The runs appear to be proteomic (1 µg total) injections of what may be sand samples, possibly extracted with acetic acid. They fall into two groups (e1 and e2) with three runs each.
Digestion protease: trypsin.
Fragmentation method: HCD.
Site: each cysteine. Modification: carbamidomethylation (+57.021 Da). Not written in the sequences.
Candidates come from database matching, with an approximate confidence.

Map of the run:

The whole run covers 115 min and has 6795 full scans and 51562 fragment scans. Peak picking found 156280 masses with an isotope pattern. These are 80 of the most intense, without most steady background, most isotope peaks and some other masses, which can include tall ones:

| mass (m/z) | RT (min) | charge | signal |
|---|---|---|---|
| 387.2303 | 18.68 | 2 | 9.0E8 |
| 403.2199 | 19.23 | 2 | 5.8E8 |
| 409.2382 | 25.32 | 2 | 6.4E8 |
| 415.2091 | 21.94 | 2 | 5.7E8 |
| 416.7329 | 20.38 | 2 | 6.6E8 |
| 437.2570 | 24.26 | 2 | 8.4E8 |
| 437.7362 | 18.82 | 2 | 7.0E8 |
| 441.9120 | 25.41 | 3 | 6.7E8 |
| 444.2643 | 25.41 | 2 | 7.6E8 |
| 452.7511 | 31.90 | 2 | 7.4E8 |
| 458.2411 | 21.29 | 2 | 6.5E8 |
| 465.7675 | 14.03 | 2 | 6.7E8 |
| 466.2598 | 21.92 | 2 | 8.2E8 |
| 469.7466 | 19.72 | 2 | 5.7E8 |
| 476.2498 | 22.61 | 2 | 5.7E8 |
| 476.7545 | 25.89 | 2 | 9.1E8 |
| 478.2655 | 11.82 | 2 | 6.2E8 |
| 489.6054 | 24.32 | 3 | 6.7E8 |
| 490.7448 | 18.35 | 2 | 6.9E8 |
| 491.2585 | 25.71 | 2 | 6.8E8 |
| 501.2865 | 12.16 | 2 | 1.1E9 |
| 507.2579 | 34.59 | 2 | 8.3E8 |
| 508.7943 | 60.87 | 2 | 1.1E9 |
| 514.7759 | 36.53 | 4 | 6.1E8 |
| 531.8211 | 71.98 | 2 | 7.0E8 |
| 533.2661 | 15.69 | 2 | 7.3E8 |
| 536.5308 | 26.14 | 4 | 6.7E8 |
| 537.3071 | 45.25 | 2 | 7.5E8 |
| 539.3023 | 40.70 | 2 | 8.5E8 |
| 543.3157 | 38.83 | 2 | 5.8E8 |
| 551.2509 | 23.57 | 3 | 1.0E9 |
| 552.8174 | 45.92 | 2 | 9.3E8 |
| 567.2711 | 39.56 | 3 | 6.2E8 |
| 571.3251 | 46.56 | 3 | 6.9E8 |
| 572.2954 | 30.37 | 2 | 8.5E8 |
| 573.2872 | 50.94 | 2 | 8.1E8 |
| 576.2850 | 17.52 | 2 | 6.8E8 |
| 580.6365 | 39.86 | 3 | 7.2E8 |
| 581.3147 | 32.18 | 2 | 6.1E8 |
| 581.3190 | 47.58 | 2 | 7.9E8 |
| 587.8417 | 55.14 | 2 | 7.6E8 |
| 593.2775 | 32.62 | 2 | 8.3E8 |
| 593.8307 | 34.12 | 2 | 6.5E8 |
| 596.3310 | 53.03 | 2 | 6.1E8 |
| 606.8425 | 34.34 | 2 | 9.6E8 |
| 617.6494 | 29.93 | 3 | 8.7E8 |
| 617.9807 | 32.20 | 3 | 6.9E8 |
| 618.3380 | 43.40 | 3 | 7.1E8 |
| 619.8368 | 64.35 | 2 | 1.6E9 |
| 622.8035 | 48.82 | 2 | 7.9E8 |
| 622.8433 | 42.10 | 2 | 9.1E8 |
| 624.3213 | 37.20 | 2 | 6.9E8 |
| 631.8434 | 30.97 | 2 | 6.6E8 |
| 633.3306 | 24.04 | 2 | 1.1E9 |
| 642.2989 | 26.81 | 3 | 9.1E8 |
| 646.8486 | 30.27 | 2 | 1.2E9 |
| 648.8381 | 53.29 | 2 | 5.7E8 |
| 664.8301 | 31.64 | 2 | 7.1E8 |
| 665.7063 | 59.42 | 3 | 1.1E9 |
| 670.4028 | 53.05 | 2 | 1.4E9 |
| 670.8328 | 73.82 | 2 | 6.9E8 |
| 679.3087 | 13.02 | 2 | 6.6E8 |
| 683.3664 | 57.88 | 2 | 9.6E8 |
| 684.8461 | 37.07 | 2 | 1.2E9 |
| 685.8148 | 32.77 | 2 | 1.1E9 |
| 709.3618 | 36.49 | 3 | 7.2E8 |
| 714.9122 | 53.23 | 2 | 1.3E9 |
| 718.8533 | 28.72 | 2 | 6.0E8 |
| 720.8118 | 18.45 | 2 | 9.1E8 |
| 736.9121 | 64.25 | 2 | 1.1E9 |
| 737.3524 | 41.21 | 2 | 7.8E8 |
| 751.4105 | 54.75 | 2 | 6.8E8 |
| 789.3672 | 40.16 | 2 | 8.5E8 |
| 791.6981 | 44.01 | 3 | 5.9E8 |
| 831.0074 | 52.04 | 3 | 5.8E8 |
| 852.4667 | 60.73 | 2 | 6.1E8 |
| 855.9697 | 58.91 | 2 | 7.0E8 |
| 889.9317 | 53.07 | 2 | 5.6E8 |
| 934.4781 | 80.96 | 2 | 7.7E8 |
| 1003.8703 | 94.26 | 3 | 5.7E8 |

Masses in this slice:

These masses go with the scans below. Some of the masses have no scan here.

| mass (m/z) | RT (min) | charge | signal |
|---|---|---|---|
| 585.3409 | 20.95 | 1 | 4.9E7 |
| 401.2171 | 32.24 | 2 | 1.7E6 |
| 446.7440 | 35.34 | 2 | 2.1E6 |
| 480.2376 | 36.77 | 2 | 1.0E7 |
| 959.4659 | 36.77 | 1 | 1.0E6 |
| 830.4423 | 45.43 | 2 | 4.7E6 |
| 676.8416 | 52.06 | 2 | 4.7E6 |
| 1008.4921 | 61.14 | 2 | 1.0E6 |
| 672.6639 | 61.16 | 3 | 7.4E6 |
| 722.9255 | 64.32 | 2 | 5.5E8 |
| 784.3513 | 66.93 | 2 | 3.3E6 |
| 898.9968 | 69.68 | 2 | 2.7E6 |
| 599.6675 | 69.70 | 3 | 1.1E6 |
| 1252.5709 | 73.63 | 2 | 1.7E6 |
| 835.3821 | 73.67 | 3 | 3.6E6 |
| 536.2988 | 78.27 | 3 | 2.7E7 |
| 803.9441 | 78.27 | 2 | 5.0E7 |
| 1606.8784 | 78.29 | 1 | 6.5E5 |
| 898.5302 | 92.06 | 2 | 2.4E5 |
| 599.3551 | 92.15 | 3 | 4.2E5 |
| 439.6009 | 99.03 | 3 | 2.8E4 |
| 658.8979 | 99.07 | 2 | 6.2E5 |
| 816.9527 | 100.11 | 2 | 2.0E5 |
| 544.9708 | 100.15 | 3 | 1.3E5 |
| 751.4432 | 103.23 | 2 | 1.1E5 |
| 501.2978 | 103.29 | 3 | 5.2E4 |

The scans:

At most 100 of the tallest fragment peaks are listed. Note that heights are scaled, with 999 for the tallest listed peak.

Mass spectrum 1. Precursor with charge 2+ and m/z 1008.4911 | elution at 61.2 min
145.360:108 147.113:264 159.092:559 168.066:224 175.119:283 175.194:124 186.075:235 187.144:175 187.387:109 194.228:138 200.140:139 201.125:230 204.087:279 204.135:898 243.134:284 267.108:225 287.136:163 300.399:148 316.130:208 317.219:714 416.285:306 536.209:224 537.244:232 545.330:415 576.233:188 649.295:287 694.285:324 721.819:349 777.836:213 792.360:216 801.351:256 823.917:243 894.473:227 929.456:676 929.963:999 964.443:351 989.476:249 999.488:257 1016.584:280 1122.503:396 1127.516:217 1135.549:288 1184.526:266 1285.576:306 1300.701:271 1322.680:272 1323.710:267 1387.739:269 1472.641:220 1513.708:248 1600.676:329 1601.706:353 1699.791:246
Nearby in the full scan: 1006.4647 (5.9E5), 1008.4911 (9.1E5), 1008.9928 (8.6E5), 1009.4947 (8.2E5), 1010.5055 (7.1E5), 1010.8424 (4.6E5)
Fragment assignments:
y1	147.11
y2	204.14
y3	317.22
y4	416.29
y5	545.33
y7	894.47
y11	1322.68
y16²⁺	929.46
b7	694.29
b11	1122.50
b12	1285.58
b14	1600.68
b15	1699.79
b10-H2O	989.48
precursor-H2O²⁺	999.49
int. TV	201.13
int. EL	243.13
int. HE	267.11
int. WE	316.13
int. PDGHE	536.21
int. PDGHEL	649.30
immonium W	159.09
y16²⁺ isotope	929.96
Potential peptides:
1. SAPDGHELTVDYWEVIGK (confidence 99%)

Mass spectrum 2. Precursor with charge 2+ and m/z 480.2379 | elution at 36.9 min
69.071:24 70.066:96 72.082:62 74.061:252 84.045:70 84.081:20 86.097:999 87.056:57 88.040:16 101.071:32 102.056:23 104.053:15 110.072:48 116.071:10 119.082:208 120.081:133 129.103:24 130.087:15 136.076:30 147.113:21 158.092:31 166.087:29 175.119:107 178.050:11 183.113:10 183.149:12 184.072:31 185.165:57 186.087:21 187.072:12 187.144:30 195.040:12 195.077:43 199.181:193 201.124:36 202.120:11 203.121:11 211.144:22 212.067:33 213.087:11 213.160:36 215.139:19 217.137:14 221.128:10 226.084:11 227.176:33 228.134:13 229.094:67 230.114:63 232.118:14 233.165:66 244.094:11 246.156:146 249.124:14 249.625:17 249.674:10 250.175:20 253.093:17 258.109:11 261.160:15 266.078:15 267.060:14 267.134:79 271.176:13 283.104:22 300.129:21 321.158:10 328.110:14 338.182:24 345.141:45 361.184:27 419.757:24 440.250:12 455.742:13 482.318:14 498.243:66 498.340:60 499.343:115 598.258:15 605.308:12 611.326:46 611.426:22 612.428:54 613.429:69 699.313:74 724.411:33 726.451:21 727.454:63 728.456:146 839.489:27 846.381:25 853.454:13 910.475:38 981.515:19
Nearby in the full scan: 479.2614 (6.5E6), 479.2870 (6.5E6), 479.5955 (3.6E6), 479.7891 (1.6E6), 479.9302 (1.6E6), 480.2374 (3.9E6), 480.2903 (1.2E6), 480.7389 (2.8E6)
Fragment assignments:
y1	175.12
y2	338.18
y5	699.31
y6	846.38
b2	261.16
y1-NH3	158.09
y2-NH3	321.16
a2	233.17
immonium T	74.06
immonium E-H2O	84.05
immonium L/I	86.10
immonium E	102.06
immonium M	104.05
immonium F	120.08
immonium Y	136.08
Potential peptides:
1. IFTMEYR (confidence 95%)

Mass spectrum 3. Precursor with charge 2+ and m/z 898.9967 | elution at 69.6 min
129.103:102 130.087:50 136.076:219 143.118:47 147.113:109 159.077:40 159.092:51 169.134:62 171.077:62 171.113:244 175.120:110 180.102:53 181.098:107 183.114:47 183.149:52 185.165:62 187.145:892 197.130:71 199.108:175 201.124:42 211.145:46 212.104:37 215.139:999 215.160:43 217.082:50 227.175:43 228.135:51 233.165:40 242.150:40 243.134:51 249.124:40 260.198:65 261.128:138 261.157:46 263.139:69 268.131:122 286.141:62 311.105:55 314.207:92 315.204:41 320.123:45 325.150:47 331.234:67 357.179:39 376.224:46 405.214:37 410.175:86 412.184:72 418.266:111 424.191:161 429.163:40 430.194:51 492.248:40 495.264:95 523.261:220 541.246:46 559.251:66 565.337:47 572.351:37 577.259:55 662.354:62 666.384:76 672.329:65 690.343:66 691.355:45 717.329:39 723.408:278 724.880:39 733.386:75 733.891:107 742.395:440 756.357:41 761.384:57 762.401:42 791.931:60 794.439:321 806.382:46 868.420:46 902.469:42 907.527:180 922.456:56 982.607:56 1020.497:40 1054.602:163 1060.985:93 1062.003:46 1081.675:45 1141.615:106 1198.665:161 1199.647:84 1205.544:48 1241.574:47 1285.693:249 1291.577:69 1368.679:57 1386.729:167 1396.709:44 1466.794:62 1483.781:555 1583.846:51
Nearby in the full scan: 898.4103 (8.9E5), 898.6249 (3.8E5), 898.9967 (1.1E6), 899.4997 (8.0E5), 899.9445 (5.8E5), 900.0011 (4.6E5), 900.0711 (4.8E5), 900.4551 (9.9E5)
Fragment assignments:
y1	147.11
y2	260.20
y3	331.23
y4	418.27
y5	565.34
y6	666.38
y7	723.41
y8	794.44
y9	907.53
y10	1054.60
y11	1141.62
y12	1198.67
y13	1285.69
y14	1386.73
y15	1483.78
y15²⁺	742.40
y16²⁺	791.93
b2	215.14
b3	314.21
y1-H2O	129.10
y1-NH3	130.09
y15-H2O²⁺	733.39
y15-NH3²⁺	733.89
b2-H2O	197.13
a2	187.15
int. GT	159.08
int. PT-CO	171.11
int. PT-H2O	181.10
int. PT	199.11
int. LAG	242.15
int. TF	249.12
int. PTS-H2O	268.13
int. PTS	286.14
int. GSFL	405.21
int. PTSGS	430.19
int. PTSGSF	577.26
Potential peptides:
1. TIVPTSGSFLAGTFSALK (confidence 99%)

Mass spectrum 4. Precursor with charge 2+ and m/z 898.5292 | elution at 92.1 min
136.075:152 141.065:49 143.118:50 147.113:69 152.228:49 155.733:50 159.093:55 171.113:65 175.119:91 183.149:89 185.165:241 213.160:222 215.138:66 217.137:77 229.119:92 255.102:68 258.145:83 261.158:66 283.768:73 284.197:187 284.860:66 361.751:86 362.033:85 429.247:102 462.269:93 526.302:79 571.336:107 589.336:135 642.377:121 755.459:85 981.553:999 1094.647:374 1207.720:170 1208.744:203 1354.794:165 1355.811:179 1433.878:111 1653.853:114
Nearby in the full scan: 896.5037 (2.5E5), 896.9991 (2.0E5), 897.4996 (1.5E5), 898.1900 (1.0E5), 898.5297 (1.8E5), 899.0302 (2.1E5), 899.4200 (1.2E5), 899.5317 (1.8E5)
Fragment assignments:
y1	175.12
y4	571.34
y5	642.38
y6	755.46
y8	981.55
y9	1094.65
y10	1207.72
y11	1354.79
b2	213.16
b3	284.20
b6	589.34
a2	185.17
int. FI	261.16
immonium W	159.09
Potential peptides:
1. VIAASFILPELAPLWR (confidence 99%)

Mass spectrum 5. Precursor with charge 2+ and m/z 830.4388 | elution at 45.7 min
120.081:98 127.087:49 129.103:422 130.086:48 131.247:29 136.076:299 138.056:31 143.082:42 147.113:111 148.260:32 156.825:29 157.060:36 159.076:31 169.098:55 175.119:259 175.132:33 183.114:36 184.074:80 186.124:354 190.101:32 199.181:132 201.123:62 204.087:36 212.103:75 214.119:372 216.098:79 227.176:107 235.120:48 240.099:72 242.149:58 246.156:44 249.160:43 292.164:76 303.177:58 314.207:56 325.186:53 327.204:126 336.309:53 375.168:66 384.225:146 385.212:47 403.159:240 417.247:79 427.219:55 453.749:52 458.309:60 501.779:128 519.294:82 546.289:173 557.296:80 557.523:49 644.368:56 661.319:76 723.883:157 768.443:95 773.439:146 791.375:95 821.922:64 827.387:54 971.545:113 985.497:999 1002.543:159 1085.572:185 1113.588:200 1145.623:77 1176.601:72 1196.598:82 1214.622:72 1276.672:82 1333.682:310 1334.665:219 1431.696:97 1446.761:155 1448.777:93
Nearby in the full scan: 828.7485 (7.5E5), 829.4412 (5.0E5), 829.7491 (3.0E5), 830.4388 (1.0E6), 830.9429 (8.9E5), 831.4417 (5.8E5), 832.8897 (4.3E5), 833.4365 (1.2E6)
Fragment assignments:
y1	175.12
y3	417.25
y4	546.29
y5	661.32
y8	985.50
y9	1113.59
y9²⁺	557.30
y11	1333.68
y12	1446.76
y12²⁺	723.88
b2	214.12
b3	327.20
b4	384.23
a2	186.12
precursor-NH3²⁺	821.92
int. PN	212.10
int. YK	292.16
int. PNL	325.19
immonium Y	136.08
Potential peptides:
1. NVLGYKPNLDELER (confidence 99%)
Likely interfering peptide: IISMQNGGNVGEVLAR, charge 2, m/z 829.44; its peaks: b2 227.18, y2 246.16, b3 314.21, y4 458.31, y11 1085.57, y14 1431.70

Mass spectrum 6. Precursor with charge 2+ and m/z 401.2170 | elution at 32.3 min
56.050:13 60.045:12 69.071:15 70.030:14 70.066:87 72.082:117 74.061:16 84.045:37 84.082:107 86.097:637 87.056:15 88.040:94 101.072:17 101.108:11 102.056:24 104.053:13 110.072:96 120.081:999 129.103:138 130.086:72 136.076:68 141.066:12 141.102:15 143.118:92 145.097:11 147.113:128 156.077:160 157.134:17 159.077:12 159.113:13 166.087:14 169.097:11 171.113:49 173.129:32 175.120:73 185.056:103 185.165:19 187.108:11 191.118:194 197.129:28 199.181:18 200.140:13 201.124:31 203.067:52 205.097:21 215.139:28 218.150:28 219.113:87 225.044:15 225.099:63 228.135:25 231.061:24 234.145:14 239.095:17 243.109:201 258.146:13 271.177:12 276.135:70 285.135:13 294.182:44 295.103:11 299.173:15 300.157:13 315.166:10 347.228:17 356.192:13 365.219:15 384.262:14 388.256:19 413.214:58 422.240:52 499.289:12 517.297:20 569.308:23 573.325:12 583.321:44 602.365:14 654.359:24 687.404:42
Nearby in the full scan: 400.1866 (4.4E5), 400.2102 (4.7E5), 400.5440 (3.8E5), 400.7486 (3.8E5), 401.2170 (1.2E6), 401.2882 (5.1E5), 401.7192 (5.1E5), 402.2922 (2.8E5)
Fragment assignments:
y1	156.08
y2	243.11
y3	356.19
y4	413.21
y6	583.32
y7	654.36
b2	219.11
b3	276.14
y2-H2O	225.10
a2	191.12
int. GI-CO	143.12
int. GI	171.11
int. IS-CO	173.13
int. IS	201.12
int. GIG	228.14
int. GIS	258.15
int. AGIG	299.17
immonium S	60.05
immonium L/I	86.10
immonium H	110.07
immonium F	120.08
Potential peptides:
1. FAGIGISH (confidence 99%)

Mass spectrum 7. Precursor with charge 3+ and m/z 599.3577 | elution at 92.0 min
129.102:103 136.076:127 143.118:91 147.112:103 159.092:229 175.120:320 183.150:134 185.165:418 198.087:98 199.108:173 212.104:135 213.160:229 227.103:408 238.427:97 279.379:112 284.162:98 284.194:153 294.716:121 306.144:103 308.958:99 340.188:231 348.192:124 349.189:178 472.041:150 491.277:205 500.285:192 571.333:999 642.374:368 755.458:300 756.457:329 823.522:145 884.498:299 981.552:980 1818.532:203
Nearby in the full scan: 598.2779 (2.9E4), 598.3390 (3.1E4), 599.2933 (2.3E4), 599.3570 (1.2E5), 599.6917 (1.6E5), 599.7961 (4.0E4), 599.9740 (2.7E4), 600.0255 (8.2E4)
Same neutral mass as scan 4, in a different charge state and at about the same time. The peaks in common include scan 4's b2, b3, y1, y4, y5, y6 and y8.
Fragment assignments:
y1	175.12
y4	571.33
y5	642.37
y6	755.46
y7	884.50
y8	981.55
y8²⁺	491.28
b2	213.16
b3	284.19
a2	185.17
int. PE-CO	199.11
int. PE	227.10
int. ASF	306.14
int. LPE	340.19
int. SFI	348.19
immonium W	159.09
Potential peptides:
1. VIAASFILPELAPLWR (confidence 99%)

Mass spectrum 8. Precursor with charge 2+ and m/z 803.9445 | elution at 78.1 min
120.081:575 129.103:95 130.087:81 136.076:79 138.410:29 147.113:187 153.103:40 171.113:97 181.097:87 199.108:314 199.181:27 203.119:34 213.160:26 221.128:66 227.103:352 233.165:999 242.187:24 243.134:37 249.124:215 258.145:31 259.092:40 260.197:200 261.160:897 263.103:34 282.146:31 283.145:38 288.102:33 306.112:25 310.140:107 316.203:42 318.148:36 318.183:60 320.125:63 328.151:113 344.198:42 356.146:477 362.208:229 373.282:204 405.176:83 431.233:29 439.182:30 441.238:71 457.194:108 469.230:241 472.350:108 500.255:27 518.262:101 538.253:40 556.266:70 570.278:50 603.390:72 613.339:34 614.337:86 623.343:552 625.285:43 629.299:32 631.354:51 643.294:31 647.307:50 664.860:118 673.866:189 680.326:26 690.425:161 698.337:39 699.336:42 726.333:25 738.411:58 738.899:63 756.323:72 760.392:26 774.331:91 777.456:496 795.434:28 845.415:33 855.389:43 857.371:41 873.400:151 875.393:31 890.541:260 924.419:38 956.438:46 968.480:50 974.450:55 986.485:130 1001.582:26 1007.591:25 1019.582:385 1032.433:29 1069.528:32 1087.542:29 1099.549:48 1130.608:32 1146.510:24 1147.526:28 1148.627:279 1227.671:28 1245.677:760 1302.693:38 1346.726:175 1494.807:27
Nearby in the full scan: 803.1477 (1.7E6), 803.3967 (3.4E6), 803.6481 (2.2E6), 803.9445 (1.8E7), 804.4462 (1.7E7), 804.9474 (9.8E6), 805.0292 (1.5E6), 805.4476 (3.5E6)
Fragment assignments:
y1	147.11
y2	260.20
y3	373.28
y4	472.35
y5	603.39
y6	690.43
y7	777.46
y8	890.54
y9	1019.58
y10	1148.63
y11	1245.68
y11²⁺	623.34
y12	1346.73
y12²⁺	673.87
b2	261.16
b3	362.21
y1-H2O	129.10
y1-NH3	130.09
y2-H2O	242.19
y10-H2O	1130.61
y11-H2O	1227.67
y11-H2O²⁺	614.34
y12-H2O²⁺	664.86
b3-H2O	344.20
b6-H2O	699.34
b9-H2O	986.49
a2	233.17
precursor-NH3²⁺	795.43
int. TP-CO	171.11
int. TP-H2O	181.10
int. TP	199.11
int. VL	213.16
int. FT-CO	221.13
int. PE	227.10
int. EI	243.13
int. FT	249.12
int. EE	259.09
int. SSM-H2O	288.10
int. SSM	306.11
int. TPE-H2O	310.14
int. SMV	318.15
int. TPE	328.15
int. PEE	356.15
int. SMVL	431.23
int. TPEE	457.19
int. PEEI	469.23
int. PEEIS	556.27
int. PEEISS	643.29
immonium F	120.08
Potential peptides:
1. IFTPEEISSMVLLK (confidence 99%)

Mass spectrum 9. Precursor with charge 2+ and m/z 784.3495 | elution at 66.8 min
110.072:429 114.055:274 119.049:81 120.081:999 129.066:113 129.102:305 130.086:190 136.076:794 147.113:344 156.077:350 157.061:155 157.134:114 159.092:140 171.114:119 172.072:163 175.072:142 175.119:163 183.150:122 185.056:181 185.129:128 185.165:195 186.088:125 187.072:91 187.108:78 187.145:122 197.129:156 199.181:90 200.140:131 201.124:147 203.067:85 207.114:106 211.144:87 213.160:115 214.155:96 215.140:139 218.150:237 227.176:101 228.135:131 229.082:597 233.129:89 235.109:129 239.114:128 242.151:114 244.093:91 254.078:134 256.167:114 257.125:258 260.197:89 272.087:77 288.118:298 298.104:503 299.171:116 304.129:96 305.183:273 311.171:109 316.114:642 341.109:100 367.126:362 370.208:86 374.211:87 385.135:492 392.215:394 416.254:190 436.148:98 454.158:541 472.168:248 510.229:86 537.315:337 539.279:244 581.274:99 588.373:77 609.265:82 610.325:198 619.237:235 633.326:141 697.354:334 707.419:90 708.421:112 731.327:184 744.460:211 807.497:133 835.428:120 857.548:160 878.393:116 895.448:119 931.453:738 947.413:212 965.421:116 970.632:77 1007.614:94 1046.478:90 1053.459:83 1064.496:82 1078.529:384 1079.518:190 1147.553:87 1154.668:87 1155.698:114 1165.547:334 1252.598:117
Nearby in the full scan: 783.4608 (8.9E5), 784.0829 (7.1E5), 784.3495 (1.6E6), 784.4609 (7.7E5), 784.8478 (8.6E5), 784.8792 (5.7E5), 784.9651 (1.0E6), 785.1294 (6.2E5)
Fragment assignments:
y1	147.11
y2	218.15
y3	305.18
y4	392.22
y5	539.28
y6	610.33
y7	697.35
y9	931.45
y10	1078.53
y11	1165.55
y12	1252.60
b1	114.06
b2	229.08
b3	316.11
y1-H2O	129.10
y1-NH3	130.09
y2-H2O	200.14
y2-NH3	201.12
y11-H2O	1147.55
b3-H2O	298.10
b4-H2O	385.14
b5-H2O	472.17
b6-H2O	619.24
a3	288.12
int. SS-H2O	157.06
int. SS	175.07
int. DS-H2O	185.06
int. DS	203.07
int. SF-CO	207.11
int. SF	235.11
immonium F	120.08
Potential peptides:
1. (ac)-ADSSSFFSSAFSSAK (confidence 99%)

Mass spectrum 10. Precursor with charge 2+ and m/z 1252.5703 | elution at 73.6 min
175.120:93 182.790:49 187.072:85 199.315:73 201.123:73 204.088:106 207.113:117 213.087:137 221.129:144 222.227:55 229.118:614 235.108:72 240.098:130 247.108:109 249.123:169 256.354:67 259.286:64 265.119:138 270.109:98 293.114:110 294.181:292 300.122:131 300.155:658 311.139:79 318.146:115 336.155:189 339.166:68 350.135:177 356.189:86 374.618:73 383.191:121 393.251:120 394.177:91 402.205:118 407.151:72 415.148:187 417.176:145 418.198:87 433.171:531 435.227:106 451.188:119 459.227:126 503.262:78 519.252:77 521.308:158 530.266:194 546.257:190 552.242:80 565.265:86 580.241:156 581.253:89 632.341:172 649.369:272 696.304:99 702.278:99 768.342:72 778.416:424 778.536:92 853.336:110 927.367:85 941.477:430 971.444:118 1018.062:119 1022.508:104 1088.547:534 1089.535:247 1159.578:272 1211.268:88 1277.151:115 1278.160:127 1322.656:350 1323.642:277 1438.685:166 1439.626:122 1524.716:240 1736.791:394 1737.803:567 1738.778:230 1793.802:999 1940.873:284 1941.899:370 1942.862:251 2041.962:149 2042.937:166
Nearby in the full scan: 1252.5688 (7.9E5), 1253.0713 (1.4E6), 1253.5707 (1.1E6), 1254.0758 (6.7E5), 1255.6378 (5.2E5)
Fragment assignments:
y2	294.18
y3	393.25
y4	521.31
y5	649.37
y6	778.42
y7	941.48
y8	1088.55
y9	1159.58
y10	1322.66
y12	1524.72
y14	1736.79
y15	1793.80
y16	1940.87
b2	229.12
b3	300.16
y5-NH3	632.34
b5-H2O	546.26
a2	201.12
int. DA	187.07
int. AY-CO	207.11
int. PD	213.09
int. TF-CO	221.13
int. AY	235.11
int. YT-H2O	247.11
int. TF	249.12
int. YT	265.12
int. GPD	270.11
int. YE	293.11
int. PDS	300.12
int. FY	311.14
int. AYT-H2O	318.15
int. AYT	336.16
int. DAY	350.14
int. PDSD	415.15
int. FGPD	417.18
int. QQVF	503.26
y14 isotope	1737.80
Potential peptides:
1. IDAYTFGPDSDYAFYEQQVFK (confidence 99%)

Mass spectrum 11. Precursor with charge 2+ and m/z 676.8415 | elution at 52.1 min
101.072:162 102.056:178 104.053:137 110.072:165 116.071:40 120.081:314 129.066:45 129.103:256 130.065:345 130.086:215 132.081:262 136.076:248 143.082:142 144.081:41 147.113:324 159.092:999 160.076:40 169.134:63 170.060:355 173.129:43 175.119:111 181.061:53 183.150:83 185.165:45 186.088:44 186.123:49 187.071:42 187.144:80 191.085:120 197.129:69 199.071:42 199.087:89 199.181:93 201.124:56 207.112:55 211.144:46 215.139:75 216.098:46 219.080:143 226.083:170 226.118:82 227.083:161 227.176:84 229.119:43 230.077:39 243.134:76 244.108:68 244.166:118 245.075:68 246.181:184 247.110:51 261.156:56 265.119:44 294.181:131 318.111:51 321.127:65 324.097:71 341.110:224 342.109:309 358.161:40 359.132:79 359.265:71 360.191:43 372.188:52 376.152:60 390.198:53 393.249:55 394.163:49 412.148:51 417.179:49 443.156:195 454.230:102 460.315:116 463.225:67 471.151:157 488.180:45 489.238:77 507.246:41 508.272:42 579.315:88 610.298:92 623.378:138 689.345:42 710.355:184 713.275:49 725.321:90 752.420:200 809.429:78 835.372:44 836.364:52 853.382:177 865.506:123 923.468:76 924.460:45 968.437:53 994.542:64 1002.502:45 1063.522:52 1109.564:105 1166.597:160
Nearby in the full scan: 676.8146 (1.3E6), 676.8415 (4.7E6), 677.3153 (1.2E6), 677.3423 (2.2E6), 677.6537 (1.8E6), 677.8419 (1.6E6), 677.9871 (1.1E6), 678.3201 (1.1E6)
Fragment assignments:
y1	147.11
y2	246.18
y3	359.27
y4	460.32
y5	623.38
y6	752.42
y7	865.51
y8	994.54
y9	1109.56
y10	1166.60
b2	244.11
b3	359.13
b4	488.18
y1-H2O	129.10
y1-NH3	130.09
int. DEI	358.16
int. EYT-H2O	376.15
int. EYT	394.16
int. IEYT	507.25
immonium E	102.06
immonium Y	136.08
immonium W	159.09
Potential peptides:
1. WGDEIEYTIVK (confidence 99%)
Likely interfering peptide: IGDDNPQIDPIQDFSSNR, charge 3, m/z 677.65; its peaks: y1 175.12, y4 463.23, y5 610.30, y6 725.32, y7 853.38, b9 968.44, y9 1063.52

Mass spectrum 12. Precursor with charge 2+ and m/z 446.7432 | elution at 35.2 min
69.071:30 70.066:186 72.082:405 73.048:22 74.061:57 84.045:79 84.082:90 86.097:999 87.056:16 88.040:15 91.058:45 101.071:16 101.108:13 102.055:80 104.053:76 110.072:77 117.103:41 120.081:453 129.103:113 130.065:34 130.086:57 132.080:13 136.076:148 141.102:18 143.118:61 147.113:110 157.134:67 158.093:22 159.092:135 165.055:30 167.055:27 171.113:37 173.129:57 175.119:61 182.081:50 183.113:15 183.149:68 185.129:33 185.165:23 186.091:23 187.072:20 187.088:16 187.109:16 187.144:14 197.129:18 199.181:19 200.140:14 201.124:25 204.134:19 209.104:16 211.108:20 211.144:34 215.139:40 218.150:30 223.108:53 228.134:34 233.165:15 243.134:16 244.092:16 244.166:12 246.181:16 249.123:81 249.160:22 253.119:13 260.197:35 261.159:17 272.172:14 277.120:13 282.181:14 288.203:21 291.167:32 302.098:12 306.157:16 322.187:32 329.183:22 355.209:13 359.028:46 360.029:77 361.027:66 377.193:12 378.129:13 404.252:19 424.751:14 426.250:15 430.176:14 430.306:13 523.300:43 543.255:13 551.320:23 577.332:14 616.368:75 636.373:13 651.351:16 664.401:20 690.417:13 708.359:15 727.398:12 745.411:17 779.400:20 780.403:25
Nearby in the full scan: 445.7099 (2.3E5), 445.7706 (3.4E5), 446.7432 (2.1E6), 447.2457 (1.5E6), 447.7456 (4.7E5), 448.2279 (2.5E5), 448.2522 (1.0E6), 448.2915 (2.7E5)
Fragment assignments:
y1	147.11
y2	260.20
y4	430.31
y6	616.37
y7	745.41
b2	277.12
y1-H2O	129.10
y1-NH3	130.09
y7-H2O	727.40
a2	249.12
int. GEG	244.09
immonium E-H2O	84.05
immonium K-NH3	84.08
immonium L/I	86.10
immonium K	101.11
immonium E	102.06
immonium F	120.08
Potential peptides:
1. FEGEGLLK (confidence 20%)
2. LADDFLAK (confidence 20%)
3. LFWMPAK (confidence 10%)
4. none of these (confidence 50%)
Different peptides fit this precursor.
Likely interfering peptide: VQIFLSGK, charge 2, m/z 446.27; its peaks: y2 204.13, b2 228.13, y3 291.17, y4 404.25, y5 551.32, y6 664.40

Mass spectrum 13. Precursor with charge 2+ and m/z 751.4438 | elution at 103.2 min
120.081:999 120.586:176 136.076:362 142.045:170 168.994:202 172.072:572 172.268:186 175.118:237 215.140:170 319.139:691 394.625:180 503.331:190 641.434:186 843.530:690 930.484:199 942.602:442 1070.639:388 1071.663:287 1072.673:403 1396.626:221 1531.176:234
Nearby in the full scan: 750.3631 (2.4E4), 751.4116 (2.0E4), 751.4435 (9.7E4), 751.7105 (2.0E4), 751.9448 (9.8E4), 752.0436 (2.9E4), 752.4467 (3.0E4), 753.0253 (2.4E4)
Fragment assignments:
y1	175.12
y7	843.53
y8	942.60
b2	172.07
b3	319.14
int. LT	215.14
immonium F	120.08
Potential peptides:
1. GNFIQVVELLLTR (confidence 99%)

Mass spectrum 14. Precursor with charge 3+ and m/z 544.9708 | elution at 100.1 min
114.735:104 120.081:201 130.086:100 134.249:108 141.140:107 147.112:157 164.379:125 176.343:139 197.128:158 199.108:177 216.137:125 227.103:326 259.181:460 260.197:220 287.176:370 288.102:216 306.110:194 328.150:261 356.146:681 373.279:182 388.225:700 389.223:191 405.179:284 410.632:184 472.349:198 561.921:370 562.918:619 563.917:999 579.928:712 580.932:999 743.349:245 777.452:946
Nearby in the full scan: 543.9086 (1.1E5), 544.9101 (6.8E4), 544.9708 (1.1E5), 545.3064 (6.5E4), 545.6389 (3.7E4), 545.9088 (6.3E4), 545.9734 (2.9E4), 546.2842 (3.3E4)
Relative to scan 8, this peptide measures about 26.02 Da heavier. Shared peaks include that scan's y1, y2, y3, y4 and y7. Shifted by that mass: that scan's b2 to 287.18, b3 to 388.23.
Fragment assignments:
y1	147.11
y2	260.20
y3	373.28
y4	472.35
y7	777.45
y7²⁺	389.22
b2	287.18
b3	388.23
b6	743.35
y1-NH3	130.09
a2	259.18
int. SSM-H2O	288.10
int. SSM	306.11
int. TPE	328.15
int. PEE	356.15
int. SSMV	405.18
immonium F	120.08
Potential peptides:
1. (+26)-IFTPEEISSMVLLK (confidence 85%)
2. none of these (confidence 15%)

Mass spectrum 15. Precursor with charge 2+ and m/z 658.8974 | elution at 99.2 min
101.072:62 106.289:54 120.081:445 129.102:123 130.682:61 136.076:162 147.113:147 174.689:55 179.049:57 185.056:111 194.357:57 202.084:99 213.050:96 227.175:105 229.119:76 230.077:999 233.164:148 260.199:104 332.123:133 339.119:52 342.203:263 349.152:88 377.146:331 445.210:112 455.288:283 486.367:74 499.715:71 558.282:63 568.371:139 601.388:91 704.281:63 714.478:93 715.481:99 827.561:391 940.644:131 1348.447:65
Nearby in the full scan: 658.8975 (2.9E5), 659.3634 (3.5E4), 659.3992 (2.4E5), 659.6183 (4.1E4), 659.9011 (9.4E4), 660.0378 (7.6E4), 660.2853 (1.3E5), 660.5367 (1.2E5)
Fragment assignments:
y1	147.11
y2	260.20
y4	486.37
y5	601.39
y6	714.48
y7	827.56
y8	940.64
b2	230.08
b3	377.15
y1-H2O	129.10
b2-NH3	213.05
a2	202.08
a3	349.15
int. IL	227.18
int. LD	229.12
int. LLD	342.20
int. ILLD	455.29
immonium F	120.08
Potential peptides:
1. DNFILLDILLK (confidence 99%)

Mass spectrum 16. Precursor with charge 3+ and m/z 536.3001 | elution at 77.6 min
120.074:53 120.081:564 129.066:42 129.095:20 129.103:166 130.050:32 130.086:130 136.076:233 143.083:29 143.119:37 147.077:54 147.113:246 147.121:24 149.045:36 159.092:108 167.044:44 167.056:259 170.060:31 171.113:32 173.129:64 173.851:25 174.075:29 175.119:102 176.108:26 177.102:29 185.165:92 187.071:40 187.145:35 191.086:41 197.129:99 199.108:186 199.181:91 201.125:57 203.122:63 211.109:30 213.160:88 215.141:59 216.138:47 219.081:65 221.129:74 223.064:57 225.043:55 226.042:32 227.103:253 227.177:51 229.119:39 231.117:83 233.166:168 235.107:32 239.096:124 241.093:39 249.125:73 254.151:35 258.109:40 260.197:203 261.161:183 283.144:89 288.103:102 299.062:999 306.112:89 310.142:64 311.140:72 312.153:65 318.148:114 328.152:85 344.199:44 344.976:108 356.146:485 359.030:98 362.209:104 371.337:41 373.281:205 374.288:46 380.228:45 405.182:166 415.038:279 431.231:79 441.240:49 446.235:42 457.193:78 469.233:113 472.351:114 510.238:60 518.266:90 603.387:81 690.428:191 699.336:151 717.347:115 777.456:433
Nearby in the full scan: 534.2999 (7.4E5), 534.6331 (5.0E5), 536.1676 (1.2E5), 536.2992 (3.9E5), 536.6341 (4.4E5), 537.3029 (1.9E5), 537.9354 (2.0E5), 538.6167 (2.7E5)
Same neutral mass as scan 8, at another charge and at about the same time. Shared peaks include that scan's b3, y1, y2, y3, y4, y5, y6 and y7.
Fragment assignments:
y1	147.11
y2	260.20
y3	373.28
y3²⁺	187.15
y4	472.35
y5	603.39
y6	690.43
y7	777.46
b2	261.16
b3	362.21
b6	717.35
y1-H2O	129.10
y1-NH3	130.09
y7-H2O²⁺	380.23
b3-H2O	344.20
b6-H2O	699.34
a2	233.17
int. SSM-H2O	288.10
int. SSM	306.11
int. TPE-H2O	310.14
int. SMV	318.15
int. TPE	328.15
int. PEE	356.15
int. SSMV	405.18
int. SMVL	431.23
int. TPEE	457.19
int. PEEI	469.23
immonium F	120.08
Potential peptides:
1. IFTPEEISSMVLLK (confidence 99%)

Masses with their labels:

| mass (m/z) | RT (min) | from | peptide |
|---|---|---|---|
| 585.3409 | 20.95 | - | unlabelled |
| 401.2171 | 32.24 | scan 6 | FAGIGISH |
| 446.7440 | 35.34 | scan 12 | FEGEGLLK (only a guess) |
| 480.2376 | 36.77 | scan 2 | IFTMEYR |
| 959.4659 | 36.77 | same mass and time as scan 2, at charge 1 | IFTMEYR |
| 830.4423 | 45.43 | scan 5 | NVLGYKPNLDELER |
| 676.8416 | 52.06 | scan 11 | WGDEIEYTIVK |
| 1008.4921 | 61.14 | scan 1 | SAPDGHELTVDYWEVIGK |
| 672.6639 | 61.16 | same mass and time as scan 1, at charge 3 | SAPDGHELTVDYWEVIGK |
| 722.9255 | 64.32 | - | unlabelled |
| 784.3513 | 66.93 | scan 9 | (ac)-ADSSSFFSSAFSSAK |
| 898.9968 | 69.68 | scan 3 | TIVPTSGSFLAGTFSALK |
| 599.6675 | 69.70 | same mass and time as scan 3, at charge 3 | TIVPTSGSFLAGTFSALK |
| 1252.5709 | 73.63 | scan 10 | IDAYTFGPDSDYAFYEQQVFK |
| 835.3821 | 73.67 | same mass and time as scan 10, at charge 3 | IDAYTFGPDSDYAFYEQQVFK |
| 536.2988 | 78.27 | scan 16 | IFTPEEISSMVLLK |
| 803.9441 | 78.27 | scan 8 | IFTPEEISSMVLLK |
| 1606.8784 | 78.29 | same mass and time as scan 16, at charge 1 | IFTPEEISSMVLLK |
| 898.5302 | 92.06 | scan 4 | VIAASFILPELAPLWR |
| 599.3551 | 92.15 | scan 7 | VIAASFILPELAPLWR |
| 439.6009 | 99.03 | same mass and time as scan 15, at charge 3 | DNFILLDILLK |
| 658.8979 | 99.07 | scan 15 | DNFILLDILLK |
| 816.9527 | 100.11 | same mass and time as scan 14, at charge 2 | (+26)-IFTPEEISSMVLLK |
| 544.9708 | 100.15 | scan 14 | (+26)-IFTPEEISSMVLLK |
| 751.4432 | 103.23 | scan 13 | GNFIQVVELLLTR |
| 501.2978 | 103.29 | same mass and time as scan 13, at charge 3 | GNFIQVVELLLTR |